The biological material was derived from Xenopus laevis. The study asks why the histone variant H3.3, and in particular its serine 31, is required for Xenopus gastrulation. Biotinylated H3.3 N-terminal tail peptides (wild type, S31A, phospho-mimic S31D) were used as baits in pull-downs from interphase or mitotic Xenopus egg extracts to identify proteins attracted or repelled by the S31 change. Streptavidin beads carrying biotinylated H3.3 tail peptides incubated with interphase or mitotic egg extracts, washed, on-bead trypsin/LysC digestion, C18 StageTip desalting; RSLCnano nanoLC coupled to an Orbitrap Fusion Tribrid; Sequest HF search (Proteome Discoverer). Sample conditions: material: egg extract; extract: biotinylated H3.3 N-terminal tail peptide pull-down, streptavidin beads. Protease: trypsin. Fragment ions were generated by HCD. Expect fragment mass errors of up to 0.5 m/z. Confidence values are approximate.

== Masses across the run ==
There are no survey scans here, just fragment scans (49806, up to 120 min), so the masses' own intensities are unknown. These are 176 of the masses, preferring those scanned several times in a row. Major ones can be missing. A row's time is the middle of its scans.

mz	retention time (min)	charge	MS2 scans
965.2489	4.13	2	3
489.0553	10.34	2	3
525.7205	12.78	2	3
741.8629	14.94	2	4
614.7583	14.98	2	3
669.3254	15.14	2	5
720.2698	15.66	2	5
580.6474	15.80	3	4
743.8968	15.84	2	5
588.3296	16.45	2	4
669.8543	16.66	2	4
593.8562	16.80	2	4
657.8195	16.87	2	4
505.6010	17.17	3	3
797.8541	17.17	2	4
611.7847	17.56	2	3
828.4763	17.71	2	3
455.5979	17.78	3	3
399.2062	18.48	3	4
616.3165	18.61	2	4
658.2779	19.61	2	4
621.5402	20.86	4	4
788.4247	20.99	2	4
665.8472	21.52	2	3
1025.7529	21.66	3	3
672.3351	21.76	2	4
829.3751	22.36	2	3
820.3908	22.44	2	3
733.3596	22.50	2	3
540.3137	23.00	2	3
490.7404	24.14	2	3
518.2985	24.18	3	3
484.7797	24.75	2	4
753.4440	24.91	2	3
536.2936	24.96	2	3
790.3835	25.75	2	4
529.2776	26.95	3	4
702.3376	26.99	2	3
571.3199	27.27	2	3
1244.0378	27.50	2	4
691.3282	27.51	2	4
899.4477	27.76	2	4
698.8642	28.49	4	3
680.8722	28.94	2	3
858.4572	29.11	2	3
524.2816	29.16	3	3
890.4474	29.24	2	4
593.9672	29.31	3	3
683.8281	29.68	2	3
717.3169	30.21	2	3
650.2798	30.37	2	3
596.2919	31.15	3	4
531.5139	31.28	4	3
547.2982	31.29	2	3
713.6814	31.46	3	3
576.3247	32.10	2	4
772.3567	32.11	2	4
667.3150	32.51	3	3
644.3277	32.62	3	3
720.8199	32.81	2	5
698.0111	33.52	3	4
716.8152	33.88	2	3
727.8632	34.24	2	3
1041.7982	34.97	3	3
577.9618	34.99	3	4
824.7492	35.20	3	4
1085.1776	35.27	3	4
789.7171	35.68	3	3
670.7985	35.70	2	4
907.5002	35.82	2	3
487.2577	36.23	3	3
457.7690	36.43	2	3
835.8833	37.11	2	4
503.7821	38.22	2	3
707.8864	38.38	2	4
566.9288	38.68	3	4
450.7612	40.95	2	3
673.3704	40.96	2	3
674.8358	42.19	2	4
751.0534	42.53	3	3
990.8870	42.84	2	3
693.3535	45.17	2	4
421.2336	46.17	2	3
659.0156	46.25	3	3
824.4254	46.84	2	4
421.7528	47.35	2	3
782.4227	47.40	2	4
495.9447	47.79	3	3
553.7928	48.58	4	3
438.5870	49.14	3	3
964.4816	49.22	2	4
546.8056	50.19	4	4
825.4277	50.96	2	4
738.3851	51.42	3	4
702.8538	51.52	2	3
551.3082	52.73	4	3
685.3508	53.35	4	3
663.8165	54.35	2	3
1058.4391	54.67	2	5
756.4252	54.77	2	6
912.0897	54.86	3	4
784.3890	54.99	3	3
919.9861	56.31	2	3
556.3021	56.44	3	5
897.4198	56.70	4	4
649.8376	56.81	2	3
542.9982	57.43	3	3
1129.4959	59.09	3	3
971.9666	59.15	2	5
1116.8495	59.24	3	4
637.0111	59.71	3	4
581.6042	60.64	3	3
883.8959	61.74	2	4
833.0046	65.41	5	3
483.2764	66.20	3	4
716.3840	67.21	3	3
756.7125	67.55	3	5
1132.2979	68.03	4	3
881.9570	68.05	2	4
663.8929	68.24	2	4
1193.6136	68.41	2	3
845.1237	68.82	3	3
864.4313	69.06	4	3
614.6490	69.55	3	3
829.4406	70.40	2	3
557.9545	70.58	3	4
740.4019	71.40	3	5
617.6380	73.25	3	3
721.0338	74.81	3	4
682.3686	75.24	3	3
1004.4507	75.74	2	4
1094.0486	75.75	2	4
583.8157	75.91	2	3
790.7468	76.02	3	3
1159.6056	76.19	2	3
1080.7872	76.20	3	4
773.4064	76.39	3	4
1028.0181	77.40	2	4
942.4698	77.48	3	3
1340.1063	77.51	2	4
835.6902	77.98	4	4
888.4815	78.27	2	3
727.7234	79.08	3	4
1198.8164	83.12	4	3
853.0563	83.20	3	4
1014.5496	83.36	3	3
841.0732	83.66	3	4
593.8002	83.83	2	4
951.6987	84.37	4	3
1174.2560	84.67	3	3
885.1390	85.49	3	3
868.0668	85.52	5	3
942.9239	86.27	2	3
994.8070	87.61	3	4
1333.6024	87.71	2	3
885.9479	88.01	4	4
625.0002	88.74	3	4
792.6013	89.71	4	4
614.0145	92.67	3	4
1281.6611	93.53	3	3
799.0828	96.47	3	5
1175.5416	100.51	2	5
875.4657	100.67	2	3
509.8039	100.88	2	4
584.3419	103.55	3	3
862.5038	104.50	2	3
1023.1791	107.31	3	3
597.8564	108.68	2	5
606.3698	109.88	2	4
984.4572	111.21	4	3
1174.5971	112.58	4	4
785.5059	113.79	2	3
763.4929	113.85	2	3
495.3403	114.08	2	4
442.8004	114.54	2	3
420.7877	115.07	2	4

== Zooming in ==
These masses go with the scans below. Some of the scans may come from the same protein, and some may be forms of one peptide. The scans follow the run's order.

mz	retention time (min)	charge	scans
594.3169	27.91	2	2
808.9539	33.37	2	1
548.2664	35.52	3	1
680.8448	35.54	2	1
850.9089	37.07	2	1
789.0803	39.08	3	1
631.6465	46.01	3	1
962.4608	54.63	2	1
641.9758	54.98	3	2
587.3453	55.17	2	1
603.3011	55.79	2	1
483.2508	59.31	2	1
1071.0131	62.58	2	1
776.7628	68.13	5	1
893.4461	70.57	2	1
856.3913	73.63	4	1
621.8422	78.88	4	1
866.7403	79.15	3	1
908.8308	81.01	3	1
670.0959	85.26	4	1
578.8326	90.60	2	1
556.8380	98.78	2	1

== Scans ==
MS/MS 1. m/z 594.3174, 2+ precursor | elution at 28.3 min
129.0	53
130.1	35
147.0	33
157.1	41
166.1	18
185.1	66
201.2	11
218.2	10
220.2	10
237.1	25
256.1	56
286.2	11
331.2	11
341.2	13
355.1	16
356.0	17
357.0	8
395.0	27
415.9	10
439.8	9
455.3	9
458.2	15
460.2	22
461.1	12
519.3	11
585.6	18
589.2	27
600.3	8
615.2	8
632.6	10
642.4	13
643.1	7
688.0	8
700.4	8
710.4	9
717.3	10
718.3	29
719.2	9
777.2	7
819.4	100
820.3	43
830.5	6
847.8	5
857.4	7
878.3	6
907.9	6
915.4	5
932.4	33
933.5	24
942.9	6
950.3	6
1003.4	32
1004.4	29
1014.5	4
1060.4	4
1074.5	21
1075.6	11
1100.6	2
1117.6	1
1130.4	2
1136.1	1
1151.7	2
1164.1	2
ID: LAAITEEGVER
P(correct): 99%
Marked peaks:
* 157.1 = a2
* 185.1 = b2
* 256.1 = b3
* 286.2 = y2-18 or y5-18^2+
* 341.2 = a4
* 460.2 = y4
* 589.2 = y5
* 700.4 = a7 or y6-18
* 718.3 = y6
* 719.2 = y6 13C
* 819.4 = y7
* 820.3 = y7 13C
* 915.4 = y8-17
* 932.4 = y8
* 933.5 = y8 13C
* 1003.4 = y9
* 1074.5 = y10
* 1075.6 = y10 13C

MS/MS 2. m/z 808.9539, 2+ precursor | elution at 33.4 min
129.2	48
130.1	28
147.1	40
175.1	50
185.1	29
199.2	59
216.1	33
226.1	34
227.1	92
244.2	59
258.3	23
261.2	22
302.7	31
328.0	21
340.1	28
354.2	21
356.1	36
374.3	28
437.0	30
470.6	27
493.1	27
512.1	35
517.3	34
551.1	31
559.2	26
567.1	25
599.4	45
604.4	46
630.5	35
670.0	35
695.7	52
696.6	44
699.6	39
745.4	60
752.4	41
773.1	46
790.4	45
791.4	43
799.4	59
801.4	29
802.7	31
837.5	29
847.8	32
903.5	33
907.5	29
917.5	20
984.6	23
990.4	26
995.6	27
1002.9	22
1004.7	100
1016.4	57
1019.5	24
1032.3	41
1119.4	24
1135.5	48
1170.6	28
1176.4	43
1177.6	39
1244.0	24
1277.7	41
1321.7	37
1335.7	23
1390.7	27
ID: LLLTGTEQFNQKPK
P(correct): 50%
Other candidates: LLITGTEQFNQKPK (50%)
Marked peaks for the first candidate:
* 129.2 = y1-18
* 147.1 = y1
* 199.2 = a2
* 226.1 = y2-18
* 227.1 = b2
* 244.2 = y2
* 340.1 = b3
* 354.2 = y3-18
* 599.4 = b6
* 752.4 = y13^2+
* 1119.4 = y9
* 1176.4 = y10
* 1177.6 = y10 13C
* 1277.7 = y11
* 1390.7 = y12

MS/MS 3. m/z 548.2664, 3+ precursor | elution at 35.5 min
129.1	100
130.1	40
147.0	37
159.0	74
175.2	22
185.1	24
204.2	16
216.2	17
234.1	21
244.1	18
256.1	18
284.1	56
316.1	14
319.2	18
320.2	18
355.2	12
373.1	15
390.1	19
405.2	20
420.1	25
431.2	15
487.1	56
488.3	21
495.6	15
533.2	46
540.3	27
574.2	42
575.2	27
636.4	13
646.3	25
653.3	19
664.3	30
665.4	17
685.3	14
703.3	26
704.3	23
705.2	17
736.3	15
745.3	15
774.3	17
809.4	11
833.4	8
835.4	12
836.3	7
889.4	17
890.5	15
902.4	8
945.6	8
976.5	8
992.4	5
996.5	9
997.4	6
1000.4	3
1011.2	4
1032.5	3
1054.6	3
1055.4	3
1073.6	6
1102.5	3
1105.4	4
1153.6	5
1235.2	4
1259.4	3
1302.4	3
ID: ASKPGEPSWESPWGK
P(correct): 99%
Marked peaks:
* 129.1 = y1-18
* 147.0 = y1
* 204.2 = y2
* 244.1 = y4^2+
* 373.1 = y3-17
* 390.1 = y3
* 487.1 = y4
* 488.3 = y4 13C
* 495.6 = y13^3+
* 574.2 = y5
* 685.3 = y6-18
* 703.3 = y6
* 736.3 = b8-18
* 889.4 = y7
* 976.5 = y8
* 1055.4 = y9-18
* 1073.6 = y9
* 1259.4 = y11

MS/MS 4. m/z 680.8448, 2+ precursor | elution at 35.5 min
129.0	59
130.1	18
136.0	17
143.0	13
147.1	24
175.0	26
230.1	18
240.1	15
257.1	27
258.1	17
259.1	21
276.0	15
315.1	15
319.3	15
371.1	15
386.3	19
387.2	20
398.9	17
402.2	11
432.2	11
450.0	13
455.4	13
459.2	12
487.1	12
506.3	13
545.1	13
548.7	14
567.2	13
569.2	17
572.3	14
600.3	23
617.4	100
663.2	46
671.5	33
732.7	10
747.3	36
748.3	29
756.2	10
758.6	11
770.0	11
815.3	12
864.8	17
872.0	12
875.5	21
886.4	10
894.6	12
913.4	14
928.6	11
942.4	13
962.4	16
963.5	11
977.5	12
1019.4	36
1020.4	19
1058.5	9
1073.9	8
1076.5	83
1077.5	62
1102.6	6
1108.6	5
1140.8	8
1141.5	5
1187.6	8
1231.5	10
ID: GGGLGGSQSDLLSGR
P(correct): 99%
Marked peaks:
* 175.0 = y1
* 257.1 = a4
* 371.1 = a6
* 432.2 = y4
* 545.1 = y5
* 671.5 = precursor-18^2+
* 747.3 = y7
* 875.5 = y8
* 962.4 = y9
* 963.5 = y9 13C
* 1019.4 = y10
* 1020.4 = y10 13C
* 1058.5 = y11-18
* 1076.5 = y11
* 1077.5 = y11 13C

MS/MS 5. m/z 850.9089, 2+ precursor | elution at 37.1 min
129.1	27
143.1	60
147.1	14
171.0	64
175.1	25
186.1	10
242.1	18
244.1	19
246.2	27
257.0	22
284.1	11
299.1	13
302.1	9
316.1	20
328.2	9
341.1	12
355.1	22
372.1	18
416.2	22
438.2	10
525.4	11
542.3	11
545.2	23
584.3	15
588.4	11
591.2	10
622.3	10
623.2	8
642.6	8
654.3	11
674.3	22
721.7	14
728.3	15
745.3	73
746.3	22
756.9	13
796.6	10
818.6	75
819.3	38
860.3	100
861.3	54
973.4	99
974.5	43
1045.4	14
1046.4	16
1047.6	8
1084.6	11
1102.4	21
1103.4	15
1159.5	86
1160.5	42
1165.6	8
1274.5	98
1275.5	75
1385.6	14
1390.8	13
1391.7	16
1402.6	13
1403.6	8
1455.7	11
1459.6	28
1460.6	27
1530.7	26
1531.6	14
ID: AVAGQDGEIDAEELQR
P(correct): 99%
Marked peaks:
* 143.1 = a2
* 171.0 = b2
* 175.1 = y1
* 242.1 = b3
* 299.1 = b4
* 416.2 = y3
* 542.3 = b6
* 545.2 = y4
* 674.3 = y5
* 728.3 = b8 or y6-17
* 745.3 = y6
* 746.3 = y6 13C
* 860.3 = y7
* 861.3 = y7 13C
* 973.4 = y8
* 974.5 = y8 13C
* 1102.4 = y9
* 1103.4 = y9 13C
* 1159.5 = y10
* 1160.5 = y10 13C
* 1274.5 = y11
* 1275.5 = y11 13C
* 1385.6 = y12-17
* 1402.6 = y12
* 1403.6 = y12 13C
* 1459.6 = y13
* 1460.6 = y13 13C
* 1530.7 = y14
* 1531.6 = y14 13C

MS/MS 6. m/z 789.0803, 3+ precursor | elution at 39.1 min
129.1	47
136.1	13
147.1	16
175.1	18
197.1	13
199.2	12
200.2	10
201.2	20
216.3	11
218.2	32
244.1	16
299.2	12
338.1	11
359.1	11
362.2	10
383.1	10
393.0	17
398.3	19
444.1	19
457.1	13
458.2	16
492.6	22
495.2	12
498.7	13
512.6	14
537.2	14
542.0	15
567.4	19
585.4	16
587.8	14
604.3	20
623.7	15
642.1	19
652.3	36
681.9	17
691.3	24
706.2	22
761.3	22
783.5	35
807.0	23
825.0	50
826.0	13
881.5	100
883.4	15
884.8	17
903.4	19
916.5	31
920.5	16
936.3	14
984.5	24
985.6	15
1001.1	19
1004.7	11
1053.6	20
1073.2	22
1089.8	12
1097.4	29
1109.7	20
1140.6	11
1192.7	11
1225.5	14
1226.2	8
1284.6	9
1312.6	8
ID: REVEAQAEALQSHQALPAAFAK
P(correct): 99%
Marked peaks:
* 129.1 = a1 or y1-18
* 147.1 = y1
* 201.2 = y2-17
* 218.2 = y2
* 585.4 = b5
* 604.3 = y6 or b11-18^2+
* 691.3 = y13^2+
* 825.0 = b15^2+
* 881.5 = b16^2+
* 916.5 = y9
* 984.5 = b9
* 985.6 = b9 13C
* 1001.1 = b19^2+
* 1053.6 = y10
* 1097.4 = b10
* 1140.6 = y11
* 1312.6 = b12

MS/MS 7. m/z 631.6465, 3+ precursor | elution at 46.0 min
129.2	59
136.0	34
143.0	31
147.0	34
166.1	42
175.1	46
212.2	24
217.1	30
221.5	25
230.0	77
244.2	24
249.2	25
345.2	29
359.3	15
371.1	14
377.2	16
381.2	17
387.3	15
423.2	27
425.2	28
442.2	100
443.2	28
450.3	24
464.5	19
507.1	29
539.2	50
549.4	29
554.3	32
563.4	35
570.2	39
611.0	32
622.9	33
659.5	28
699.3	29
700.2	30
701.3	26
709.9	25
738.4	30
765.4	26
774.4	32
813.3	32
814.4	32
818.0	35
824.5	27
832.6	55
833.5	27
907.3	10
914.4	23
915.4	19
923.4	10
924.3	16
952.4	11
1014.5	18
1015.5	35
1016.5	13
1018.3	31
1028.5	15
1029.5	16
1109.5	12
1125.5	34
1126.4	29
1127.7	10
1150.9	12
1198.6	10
ID: TQPPWSAPNTNEQPGLR
P(correct): 99%
Marked peaks:
* 175.1 = y1
* 230.0 = b2
* 345.2 = y3
* 425.2 = y4-17
* 442.2 = y4
* 443.2 = y4 13C
* 563.4 = y10^2+
* 570.2 = y5
* 699.3 = y6
* 813.3 = y7
* 832.6 = y15^2+
* 914.4 = y8
* 1028.5 = y9
* 1125.5 = y10
* 1126.4 = y10 13C

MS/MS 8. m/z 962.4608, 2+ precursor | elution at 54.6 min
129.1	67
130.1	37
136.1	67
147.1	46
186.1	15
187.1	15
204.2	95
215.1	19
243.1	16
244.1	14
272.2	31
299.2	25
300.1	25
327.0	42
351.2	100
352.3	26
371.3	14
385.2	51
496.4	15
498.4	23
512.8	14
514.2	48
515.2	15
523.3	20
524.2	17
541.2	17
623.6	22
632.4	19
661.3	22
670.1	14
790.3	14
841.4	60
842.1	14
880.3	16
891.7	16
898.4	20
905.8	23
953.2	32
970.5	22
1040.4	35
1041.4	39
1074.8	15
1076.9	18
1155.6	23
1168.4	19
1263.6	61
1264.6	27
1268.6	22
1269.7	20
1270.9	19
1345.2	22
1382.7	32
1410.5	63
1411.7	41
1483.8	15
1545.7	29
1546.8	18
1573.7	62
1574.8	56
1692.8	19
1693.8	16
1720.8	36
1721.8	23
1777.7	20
ID: IEGVYARDETEFYFGK
P(correct): 99%
Marked peaks:
* 129.1 = y1-18
* 136.1 = imm Y
* 147.1 = y1
* 186.1 = y2-18
* 204.2 = y2
* 215.1 = a2
* 243.1 = b2
* 272.2 = a3
* 300.1 = b3
* 351.2 = y3
* 352.3 = y3 13C
* 371.3 = a4
* 514.2 = y4
* 515.2 = y4 13C
* 632.4 = b11^2+
* 661.3 = y5
* 790.3 = y6
* 841.4 = y14^2+
* 953.2 = precursor-18^2+
* 1263.6 = b11
* 1264.6 = b11 13C
* 1410.5 = b12
* 1411.7 = b12 13C
* 1545.7 = a13
* 1573.7 = b13
* 1574.8 = b13 13C
* 1720.8 = b14
* 1721.8 = b14 13C
* 1777.7 = b15

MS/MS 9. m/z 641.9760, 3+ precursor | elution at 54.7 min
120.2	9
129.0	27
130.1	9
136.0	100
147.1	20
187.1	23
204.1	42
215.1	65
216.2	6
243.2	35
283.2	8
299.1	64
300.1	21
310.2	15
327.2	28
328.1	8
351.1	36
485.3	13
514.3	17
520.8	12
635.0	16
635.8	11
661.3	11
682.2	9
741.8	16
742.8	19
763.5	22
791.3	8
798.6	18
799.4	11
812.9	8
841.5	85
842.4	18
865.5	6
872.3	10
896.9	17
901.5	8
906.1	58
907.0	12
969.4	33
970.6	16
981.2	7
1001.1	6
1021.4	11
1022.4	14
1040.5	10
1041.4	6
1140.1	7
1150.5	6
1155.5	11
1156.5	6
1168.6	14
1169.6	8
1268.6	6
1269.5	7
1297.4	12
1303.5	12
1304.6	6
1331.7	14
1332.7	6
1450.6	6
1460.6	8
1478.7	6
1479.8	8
The same neutral mass as scan 8, at another charge and at about the same time. The peaks in common include that scan's b2, y1, y2, y3, y4, y5 and y14^2+.
ID: IEGVYARDETEFYFGK
P(correct): 99%
Marked peaks:
* 129.0 = y1-18
* 136.0 = imm Y
* 147.1 = y1
* 187.1 = y2-17
* 204.1 = y2
* 215.1 = a2
* 243.2 = b2
* 351.1 = y3
* 514.3 = y4
* 661.3 = y5
* 682.2 = y11^2+
* 763.5 = y12^2+
* 812.9 = y13^2+
* 841.5 = y14^2+
* 896.9 = y15-18^2+
* 906.1 = y15^2+

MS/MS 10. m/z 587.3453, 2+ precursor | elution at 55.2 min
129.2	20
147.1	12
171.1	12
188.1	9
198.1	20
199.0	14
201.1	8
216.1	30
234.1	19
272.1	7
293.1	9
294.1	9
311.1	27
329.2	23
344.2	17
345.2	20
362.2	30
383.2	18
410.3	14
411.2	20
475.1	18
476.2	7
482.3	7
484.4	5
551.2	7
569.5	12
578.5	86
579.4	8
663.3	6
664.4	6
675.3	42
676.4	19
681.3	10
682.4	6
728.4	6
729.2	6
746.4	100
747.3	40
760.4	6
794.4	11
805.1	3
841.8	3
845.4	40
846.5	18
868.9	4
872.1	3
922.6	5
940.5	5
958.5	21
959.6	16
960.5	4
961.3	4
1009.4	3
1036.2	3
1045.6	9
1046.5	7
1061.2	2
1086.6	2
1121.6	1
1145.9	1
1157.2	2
ID: QSLVASLIQSK
P(correct): 99%
Marked peaks:
* 129.2 = y1-18
* 147.1 = y1
* 188.1 = a2
* 198.1 = b2-18
* 216.1 = b2 or y2-18
* 234.1 = y2
* 311.1 = b3-18
* 329.2 = b3
* 344.2 = y3-18
* 362.2 = y3
* 410.3 = b4-18
* 411.2 = b4-17
* 475.1 = y4
* 476.2 = y4 13C
* 482.3 = b5-17
* 578.5 = precursor-18^2+
* 675.3 = y6
* 676.4 = y6 13C
* 681.3 = b7-18
* 728.4 = y7-18
* 746.4 = y7
* 747.3 = y7 13C
* 794.4 = b8-18
* 845.4 = y8
* 846.5 = y8 13C
* 922.6 = b9-18
* 940.5 = b9
* 958.5 = y9
* 959.6 = y9 13C
* 1045.6 = y10
* 1046.5 = y10 13C

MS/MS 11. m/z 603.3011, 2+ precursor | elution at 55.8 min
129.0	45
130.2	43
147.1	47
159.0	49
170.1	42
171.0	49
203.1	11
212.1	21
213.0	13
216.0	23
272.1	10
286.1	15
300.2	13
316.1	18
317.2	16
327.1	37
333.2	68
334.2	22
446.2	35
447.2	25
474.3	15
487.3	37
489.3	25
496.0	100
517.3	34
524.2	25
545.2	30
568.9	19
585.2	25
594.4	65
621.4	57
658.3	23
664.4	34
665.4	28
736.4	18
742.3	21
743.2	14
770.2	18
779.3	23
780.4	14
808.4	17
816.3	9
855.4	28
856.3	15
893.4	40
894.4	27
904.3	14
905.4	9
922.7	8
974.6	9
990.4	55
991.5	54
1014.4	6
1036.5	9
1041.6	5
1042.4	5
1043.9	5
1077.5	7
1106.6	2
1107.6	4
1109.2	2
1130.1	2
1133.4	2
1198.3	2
ID: QSPNDFALWK
P(correct): 99%
Marked peaks:
* 129.0 = y1-18
* 147.1 = y1
* 159.0 = imm W
* 216.0 = b2
* 316.1 = y2-17
* 333.2 = y2
* 446.2 = y3
* 496.0 = y8^2+
* 517.3 = y4
* 524.2 = b5-18
* 594.4 = precursor-18^2+
* 664.4 = y5
* 742.3 = b7-18
* 779.3 = y6
* 780.4 = y6 13C
* 855.4 = b8-18
* 893.4 = y7
* 894.4 = y7 13C
* 990.4 = y8
* 1041.6 = b9-18
* 1042.4 = b9-17
* 1077.5 = y9

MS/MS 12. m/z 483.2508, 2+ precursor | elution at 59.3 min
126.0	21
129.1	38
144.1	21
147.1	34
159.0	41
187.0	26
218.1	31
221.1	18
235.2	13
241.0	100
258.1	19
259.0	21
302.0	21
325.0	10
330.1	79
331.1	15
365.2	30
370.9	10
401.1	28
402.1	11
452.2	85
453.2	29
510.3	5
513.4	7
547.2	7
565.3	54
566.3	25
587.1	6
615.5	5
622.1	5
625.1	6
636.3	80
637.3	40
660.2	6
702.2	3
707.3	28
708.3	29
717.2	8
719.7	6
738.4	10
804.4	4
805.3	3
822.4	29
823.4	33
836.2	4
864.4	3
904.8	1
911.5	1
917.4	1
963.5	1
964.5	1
ID: [+42.0106]-TDAAISFAK
P(correct): 99%
Marked peaks:
* 129.1 = y1-18
* 144.1 = b1
* 147.1 = y1
* 218.1 = y2
* 241.0 = b2-18
* 259.0 = b2
* 302.0 = a3
* 330.1 = b3
* 365.2 = y3
* 401.1 = b4
* 452.2 = y4
* 453.2 = y4 13C
* 547.2 = y5-18
* 565.3 = y5
* 566.3 = y5 13C
* 636.3 = y6
* 637.3 = y6 13C
* 707.3 = y7
* 804.4 = y8-18
* 822.4 = y8

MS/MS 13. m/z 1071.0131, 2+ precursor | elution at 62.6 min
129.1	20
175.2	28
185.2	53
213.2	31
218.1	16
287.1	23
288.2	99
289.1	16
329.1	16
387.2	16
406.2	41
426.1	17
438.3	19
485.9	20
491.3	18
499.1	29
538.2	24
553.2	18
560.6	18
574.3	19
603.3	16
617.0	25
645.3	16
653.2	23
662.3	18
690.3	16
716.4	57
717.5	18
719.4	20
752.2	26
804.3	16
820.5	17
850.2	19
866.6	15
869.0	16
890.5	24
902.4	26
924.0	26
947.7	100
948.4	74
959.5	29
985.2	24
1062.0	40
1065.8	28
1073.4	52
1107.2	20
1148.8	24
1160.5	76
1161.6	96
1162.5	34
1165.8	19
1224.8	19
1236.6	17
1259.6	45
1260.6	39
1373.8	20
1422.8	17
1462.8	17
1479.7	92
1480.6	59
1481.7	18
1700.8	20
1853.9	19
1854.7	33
ID: IVDNGYGYVSNGSVYFSTAK
P(correct): 99%
Marked peaks:
* 129.1 = y1-18
* 185.2 = a2
* 213.2 = b2
* 218.1 = y2
* 406.2 = y4
* 553.2 = y5
* 645.3 = b6-17
* 662.3 = b6
* 716.4 = y6
* 717.5 = y6 13C
* 719.4 = b7
* 902.4 = y8
* 959.5 = y9
* 1062.0 = precursor-18^2+
* 1073.4 = y10
* 1160.5 = y11
* 1259.6 = y12
* 1260.6 = y12 13C
* 1422.8 = y13
* 1479.7 = y14
* 1480.6 = y14 13C

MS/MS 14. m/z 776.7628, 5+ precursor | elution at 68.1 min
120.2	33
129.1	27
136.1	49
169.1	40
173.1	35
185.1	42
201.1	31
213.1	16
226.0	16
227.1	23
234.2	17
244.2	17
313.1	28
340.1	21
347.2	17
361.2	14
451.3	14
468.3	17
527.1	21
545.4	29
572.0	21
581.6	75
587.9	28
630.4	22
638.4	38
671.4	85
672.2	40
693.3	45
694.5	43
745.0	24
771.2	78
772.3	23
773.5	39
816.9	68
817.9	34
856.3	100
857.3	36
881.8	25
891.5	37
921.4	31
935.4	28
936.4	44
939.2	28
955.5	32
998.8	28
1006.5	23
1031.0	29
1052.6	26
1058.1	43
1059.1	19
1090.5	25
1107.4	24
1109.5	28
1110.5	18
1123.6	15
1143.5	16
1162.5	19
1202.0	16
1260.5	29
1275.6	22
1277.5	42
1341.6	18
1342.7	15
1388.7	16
ID: ISPSQMFTLETDKYSQFDESGFPTHDTEGKELSK
P(correct): 90%
Marked peaks:
* 120.2 = imm F
* 129.1 = y1-18
* 136.1 = imm Y
* 173.1 = a2
* 201.1 = b2
* 234.2 = y2
* 347.2 = y3
* 671.4 = y12^2+
* 745.0 = y13^2+
* 816.9 = y15^2+
* 881.8 = y16^2+
* 891.5 = y8
* 939.2 = y17^2+
* 1006.5 = y9
* 1031.0 = b27^3+ or y27^3+
* 1143.5 = y10
* 1202.0 = y21^2+
* 1341.6 = y12
* 1342.7 = y12 13C

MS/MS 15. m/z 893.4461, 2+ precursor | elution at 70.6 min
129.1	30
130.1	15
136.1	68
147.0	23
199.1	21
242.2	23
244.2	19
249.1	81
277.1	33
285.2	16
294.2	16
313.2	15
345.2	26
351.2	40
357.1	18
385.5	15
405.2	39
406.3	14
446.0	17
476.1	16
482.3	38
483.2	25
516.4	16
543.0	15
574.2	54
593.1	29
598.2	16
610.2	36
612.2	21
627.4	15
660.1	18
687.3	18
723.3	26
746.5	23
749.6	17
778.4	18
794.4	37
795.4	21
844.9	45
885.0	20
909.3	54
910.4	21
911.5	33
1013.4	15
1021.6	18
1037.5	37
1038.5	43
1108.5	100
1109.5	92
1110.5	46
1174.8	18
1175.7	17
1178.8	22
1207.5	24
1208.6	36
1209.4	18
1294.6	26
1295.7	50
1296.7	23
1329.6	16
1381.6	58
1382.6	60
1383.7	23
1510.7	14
ID: YLQSSVAQDALQMGFK
P(correct): 99%
Marked peaks:
* 129.1 = y1-18
* 147.0 = y1
* 249.1 = a2
* 277.1 = b2
* 294.2 = y2
* 351.2 = y3
* 405.2 = b3
* 406.3 = b3 13C
* 482.3 = y4
* 610.2 = y5
* 660.1 = b6-18
* 723.3 = y6
* 746.5 = y14-18^2+
* 794.4 = y7
* 795.4 = y7 13C
* 909.3 = y8
* 910.4 = y8 13C
* 1037.5 = y9
* 1108.5 = y10
* 1207.5 = y11
* 1294.6 = y12
* 1381.6 = y13
* 1382.6 = y13 13C

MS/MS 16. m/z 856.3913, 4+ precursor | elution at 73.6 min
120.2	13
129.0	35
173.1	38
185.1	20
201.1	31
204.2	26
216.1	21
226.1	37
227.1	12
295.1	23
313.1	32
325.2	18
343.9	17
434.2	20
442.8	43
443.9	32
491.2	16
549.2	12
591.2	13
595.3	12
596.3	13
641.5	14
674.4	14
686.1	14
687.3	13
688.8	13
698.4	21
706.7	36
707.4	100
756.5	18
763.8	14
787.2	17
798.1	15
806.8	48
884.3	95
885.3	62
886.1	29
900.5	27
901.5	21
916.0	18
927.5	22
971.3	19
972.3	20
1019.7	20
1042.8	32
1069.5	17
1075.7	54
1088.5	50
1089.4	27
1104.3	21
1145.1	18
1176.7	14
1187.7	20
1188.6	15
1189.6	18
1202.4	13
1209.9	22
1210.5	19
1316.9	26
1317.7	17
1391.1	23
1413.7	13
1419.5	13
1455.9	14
Compared with scan 14, this peptide measures about 457.24 Da lighter. Shared peaks include that scan's b2. Shifted by that mass, divided by the ion's charge: scan 14's y8 to 434.2 (y4 here), y9 to 549.2 (y5 here), y12 to 884.3 (y8 here), y12^2+ to 442.8 (y8^2+ here).
ID: ISPSQMFTLETDKYSQFDESGFPTHDTEGK
P(correct): 99%
Marked peaks:
* 120.2 = imm F
* 129.0 = y1-18
* 173.1 = a2
* 201.1 = b2
* 204.2 = y2
* 343.9 = y6^2+
* 434.2 = y4
* 442.8 = y8^2+
* 549.2 = y5
* 763.8 = y20^3+
* 787.2 = y7
* 806.8 = y21^3+
* 884.3 = y8
* 885.3 = y8 13C
* 1042.8 = y27^3+
* 1088.5 = y10
* 1089.4 = y10 13C
* 1145.1 = y20^2+
* 1187.7 = b21-18^2+
* 1209.9 = y21^2+
* 1316.9 = y23^2+
* 1419.5 = y13
* 1455.9 = y25^2+

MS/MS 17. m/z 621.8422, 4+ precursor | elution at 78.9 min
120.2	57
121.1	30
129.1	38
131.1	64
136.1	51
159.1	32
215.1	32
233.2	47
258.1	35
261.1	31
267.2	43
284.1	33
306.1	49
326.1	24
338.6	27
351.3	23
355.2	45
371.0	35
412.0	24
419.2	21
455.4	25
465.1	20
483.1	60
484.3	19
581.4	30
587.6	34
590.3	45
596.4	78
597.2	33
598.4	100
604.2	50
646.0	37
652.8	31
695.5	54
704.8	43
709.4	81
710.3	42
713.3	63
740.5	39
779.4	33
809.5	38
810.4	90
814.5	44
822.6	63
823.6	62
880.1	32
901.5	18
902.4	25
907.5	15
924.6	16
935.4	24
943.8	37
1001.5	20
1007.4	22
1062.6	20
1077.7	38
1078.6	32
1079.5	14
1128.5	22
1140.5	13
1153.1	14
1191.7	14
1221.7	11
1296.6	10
ID: QELLDQLETSHLPASILLAQHK
P(correct): 99%
Marked peaks:
* 129.1 = y1-18
* 258.1 = b2
* 284.1 = y2
* 371.0 = b3
* 412.0 = y7^2+ or y3
* 455.4 = y8^2+
* 465.1 = y4-18
* 483.1 = y4
* 596.4 = y5
* 597.2 = y5 13C
* 704.8 = b12^2+
* 709.4 = y6
* 710.3 = y6 13C
* 822.6 = y7
* 943.8 = y17^2+
* 1001.5 = b18^2+ or y18^2+
* 1077.7 = y10
* 1078.6 = y10 13C
* 1140.5 = b10-17

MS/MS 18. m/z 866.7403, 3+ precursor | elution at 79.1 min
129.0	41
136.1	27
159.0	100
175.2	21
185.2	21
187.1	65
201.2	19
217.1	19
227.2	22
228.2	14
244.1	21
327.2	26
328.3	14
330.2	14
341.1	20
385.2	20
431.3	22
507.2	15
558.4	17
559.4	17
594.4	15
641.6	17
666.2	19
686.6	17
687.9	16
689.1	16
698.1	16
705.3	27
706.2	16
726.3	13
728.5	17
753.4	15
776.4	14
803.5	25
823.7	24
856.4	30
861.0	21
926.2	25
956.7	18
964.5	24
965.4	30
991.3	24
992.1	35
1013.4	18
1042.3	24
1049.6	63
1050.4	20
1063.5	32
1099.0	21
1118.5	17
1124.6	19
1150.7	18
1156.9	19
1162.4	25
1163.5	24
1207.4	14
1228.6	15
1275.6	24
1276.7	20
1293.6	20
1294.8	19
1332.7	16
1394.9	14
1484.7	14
ID: SVTDVDMMNSGWLVVGKEDVDSSK
P(correct): 90%
Marked peaks:
* 129.0 = y1-18
* 159.0 = imm W
* 187.1 = b2
* 217.1 = y2-17
* 385.2 = b4-18
* 507.2 = y14^3+
* 803.5 = y15^2+
* 926.2 = y17^2+
* 964.5 = y9
* 965.4 = a9
* 1063.5 = y10
* 1099.0 = y20^2+
* 1162.4 = y11
* 1275.6 = y12
* 1276.7 = y12 13C

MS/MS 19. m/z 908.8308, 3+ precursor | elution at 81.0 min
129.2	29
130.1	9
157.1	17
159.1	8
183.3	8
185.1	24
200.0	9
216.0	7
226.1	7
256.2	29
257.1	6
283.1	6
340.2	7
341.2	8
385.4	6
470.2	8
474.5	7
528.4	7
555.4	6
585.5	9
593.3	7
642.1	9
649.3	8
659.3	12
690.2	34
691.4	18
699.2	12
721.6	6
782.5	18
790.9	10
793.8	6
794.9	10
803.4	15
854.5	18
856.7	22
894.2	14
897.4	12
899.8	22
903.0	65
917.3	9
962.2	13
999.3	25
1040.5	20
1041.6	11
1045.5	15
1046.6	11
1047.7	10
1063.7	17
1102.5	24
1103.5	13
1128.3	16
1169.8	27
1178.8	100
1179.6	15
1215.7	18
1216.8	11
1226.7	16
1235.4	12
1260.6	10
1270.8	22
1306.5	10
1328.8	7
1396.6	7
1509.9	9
ID: LAAITEEGVERQVILGNQLPRFPSS
P(correct): 99%
Marked peaks:
* 157.1 = a2
* 185.1 = b2
* 256.2 = b3
* 470.2 = b5
* 585.5 = b11^2+
* 593.3 = y5
* 649.3 = b12^2+
* 690.2 = y6 or b13-18^2+
* 699.2 = b13^2+
* 803.4 = y7
* 856.7 = y15^2+
* 897.4 = b17^2+
* 903.0 = precursor-18^3+
* 999.3 = y18^2+
* 1045.5 = y9
* 1046.6 = y9 13C
* 1063.7 = y19^2+
* 1102.5 = y10
* 1103.5 = y10 13C
* 1128.3 = y20^2+
* 1169.8 = b11 or y21-18^2+
* 1178.8 = y21^2+
* 1215.7 = y11
* 1216.8 = y11 13C
* 1235.4 = y22^2+
* 1270.8 = y23^2+
* 1306.5 = y24^2+
* 1328.8 = y12
* 1509.9 = b14

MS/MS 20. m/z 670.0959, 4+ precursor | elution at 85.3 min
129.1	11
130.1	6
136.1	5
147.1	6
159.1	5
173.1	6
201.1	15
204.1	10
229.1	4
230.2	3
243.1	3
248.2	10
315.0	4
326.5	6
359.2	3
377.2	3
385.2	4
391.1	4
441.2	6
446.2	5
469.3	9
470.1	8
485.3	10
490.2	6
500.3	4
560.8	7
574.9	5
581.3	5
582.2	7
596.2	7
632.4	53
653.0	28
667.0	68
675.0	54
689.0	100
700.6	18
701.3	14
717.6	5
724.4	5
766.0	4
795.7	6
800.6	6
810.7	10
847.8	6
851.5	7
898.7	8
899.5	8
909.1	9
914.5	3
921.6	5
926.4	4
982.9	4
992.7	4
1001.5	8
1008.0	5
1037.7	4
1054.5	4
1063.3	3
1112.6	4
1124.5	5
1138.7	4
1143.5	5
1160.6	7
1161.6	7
ID: no peptide assigned

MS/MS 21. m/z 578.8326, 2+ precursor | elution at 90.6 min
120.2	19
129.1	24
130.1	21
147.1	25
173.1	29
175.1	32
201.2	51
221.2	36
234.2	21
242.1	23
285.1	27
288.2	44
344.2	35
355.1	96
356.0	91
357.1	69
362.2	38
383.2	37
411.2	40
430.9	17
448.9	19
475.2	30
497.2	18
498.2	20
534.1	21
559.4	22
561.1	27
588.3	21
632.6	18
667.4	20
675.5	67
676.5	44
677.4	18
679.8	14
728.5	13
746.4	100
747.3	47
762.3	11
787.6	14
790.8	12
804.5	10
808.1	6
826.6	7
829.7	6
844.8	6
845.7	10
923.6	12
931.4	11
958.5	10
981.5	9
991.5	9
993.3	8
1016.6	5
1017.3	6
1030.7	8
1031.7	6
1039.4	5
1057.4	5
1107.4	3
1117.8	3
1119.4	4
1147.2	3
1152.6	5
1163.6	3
Compared with scan 10, this peptide measures about 17.03 Da lighter. Shared peaks include that scan's y1, y2, y3, y4, y6, y7 and y9. Moved by the same mass: scan 10's b9 to 923.6.
ID: [-17.0265]-QSLVASLIQSK
P(correct): 99%
Marked peaks:
* 129.1 = y1-18
* 147.1 = y1
* 234.2 = y2
* 344.2 = y3-18
* 362.2 = y3
* 383.2 = a4
* 411.2 = b4
* 475.2 = y4
* 588.3 = y5
* 675.5 = y6
* 728.5 = y7-18
* 746.4 = y7
* 747.3 = y7 13C
* 923.6 = b9
* 958.5 = y9

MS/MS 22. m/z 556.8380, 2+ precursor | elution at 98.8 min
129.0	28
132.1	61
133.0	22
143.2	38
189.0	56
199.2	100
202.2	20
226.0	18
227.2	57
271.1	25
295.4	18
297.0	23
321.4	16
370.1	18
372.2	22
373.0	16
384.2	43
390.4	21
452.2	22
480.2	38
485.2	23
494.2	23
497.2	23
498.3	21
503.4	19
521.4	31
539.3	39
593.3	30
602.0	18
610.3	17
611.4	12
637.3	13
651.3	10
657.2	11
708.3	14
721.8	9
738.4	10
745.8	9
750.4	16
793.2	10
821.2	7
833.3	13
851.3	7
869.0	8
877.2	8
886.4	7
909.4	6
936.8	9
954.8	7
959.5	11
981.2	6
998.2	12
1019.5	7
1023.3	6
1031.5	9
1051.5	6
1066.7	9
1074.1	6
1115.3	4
ID: LLIGNVLNSGI
P(correct): 99%
Marked peaks:
* 132.1 = y1
* 189.0 = y2
* 199.2 = a2
* 227.2 = b2
* 372.2 = y4-18
* 390.4 = y4
* 485.2 = y5-18
* 494.2 = b5-17
* 503.4 = y5
* 593.3 = b6-17
* 610.3 = b6
* 886.4 = y9

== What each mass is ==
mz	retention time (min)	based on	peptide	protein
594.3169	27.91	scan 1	LAAITEEGVER	psmb6.L
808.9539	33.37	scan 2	LLLTGTEQFNQKPK (I or L uncertain)	gbf1.L
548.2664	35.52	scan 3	ASKPGEPSWESPWGK	cars1
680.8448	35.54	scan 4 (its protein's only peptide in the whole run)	GGGLGGSQSDLLSGR	ctnnd1 (rests on one peptide)
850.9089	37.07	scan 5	AVAGQDGEIDAEELQR	EF-hand domain-containing protein (A0A974BUG2)
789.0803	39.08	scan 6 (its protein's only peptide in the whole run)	REVEAQAEALQSHQALPAAFAK	psmd9.L (rests on one peptide)
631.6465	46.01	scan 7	TQPPWSAPNTNEQPGLR	cars1
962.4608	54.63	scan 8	IEGVYARDETEFYFGK	rpl35a
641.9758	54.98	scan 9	IEGVYARDETEFYFGK	rpl35a
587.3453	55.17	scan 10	QSLVASLIQSK	birc7-a
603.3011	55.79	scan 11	QSPNDFALWK	cars1
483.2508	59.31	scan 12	[+42.0106]-TDAAISFAK	slc25a5.L
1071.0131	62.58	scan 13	IVDNGYGYVSNGSVYFSTAK	cars1
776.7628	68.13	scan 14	ISPSQMFTLETDKYSQFDESGFPTHDTEGKELSK	cars1
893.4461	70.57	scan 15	YLQSSVAQDALQMGFK	birc7-a
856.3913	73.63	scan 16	ISPSQMFTLETDKYSQFDESGFPTHDTEGK	cars1
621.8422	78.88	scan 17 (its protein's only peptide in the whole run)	QELLDQLETSHLPASILLAQHK	mnat1 (rests on one peptide)
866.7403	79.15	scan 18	SVTDVDMMNSGWLVVGKEDVDSSK	gbf1.L
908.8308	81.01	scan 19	LAAITEEGVERQVILGNQLPRFPSS	psmb6.L
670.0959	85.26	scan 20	unassigned	-
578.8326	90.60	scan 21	[-17.0265]-QSLVASLIQSK	birc7-a
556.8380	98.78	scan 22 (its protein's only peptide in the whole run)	LLIGNVLNSGI	cdc6.S (rests on one peptide)

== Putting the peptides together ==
- Scans 1 and 19: 2 peptides of Proteasome subunit beta (psmb6.L, Q3KPV9). These scans cover residues 209-233 of its 233 residues.
- Scans 2 and 18: 2 peptides of Golgi-specific brefeldin A-resistance guanine nucleotide exchange factor 1 (gbf1.L, A0A8J1L5D9). These scans cover residues 746-759 and 1377-1400 of its 1889 residues.
- Scans 3, 7, 11, 13, 14 and 16: 6 peptides of Cysteine--tRNA ligase, cytoplasmic (cars1, Q7ZWR2). These scans cover residues 13-29, 254-273, 314-338 and 684-717 of its 747 residues.
- Scans 10, 15 and 21: 2 peptides of Baculoviral IAP repeat-containing protein 7-A (birc7-a, Q8JHV9). These scans cover residues 260-286 of its 401 residues.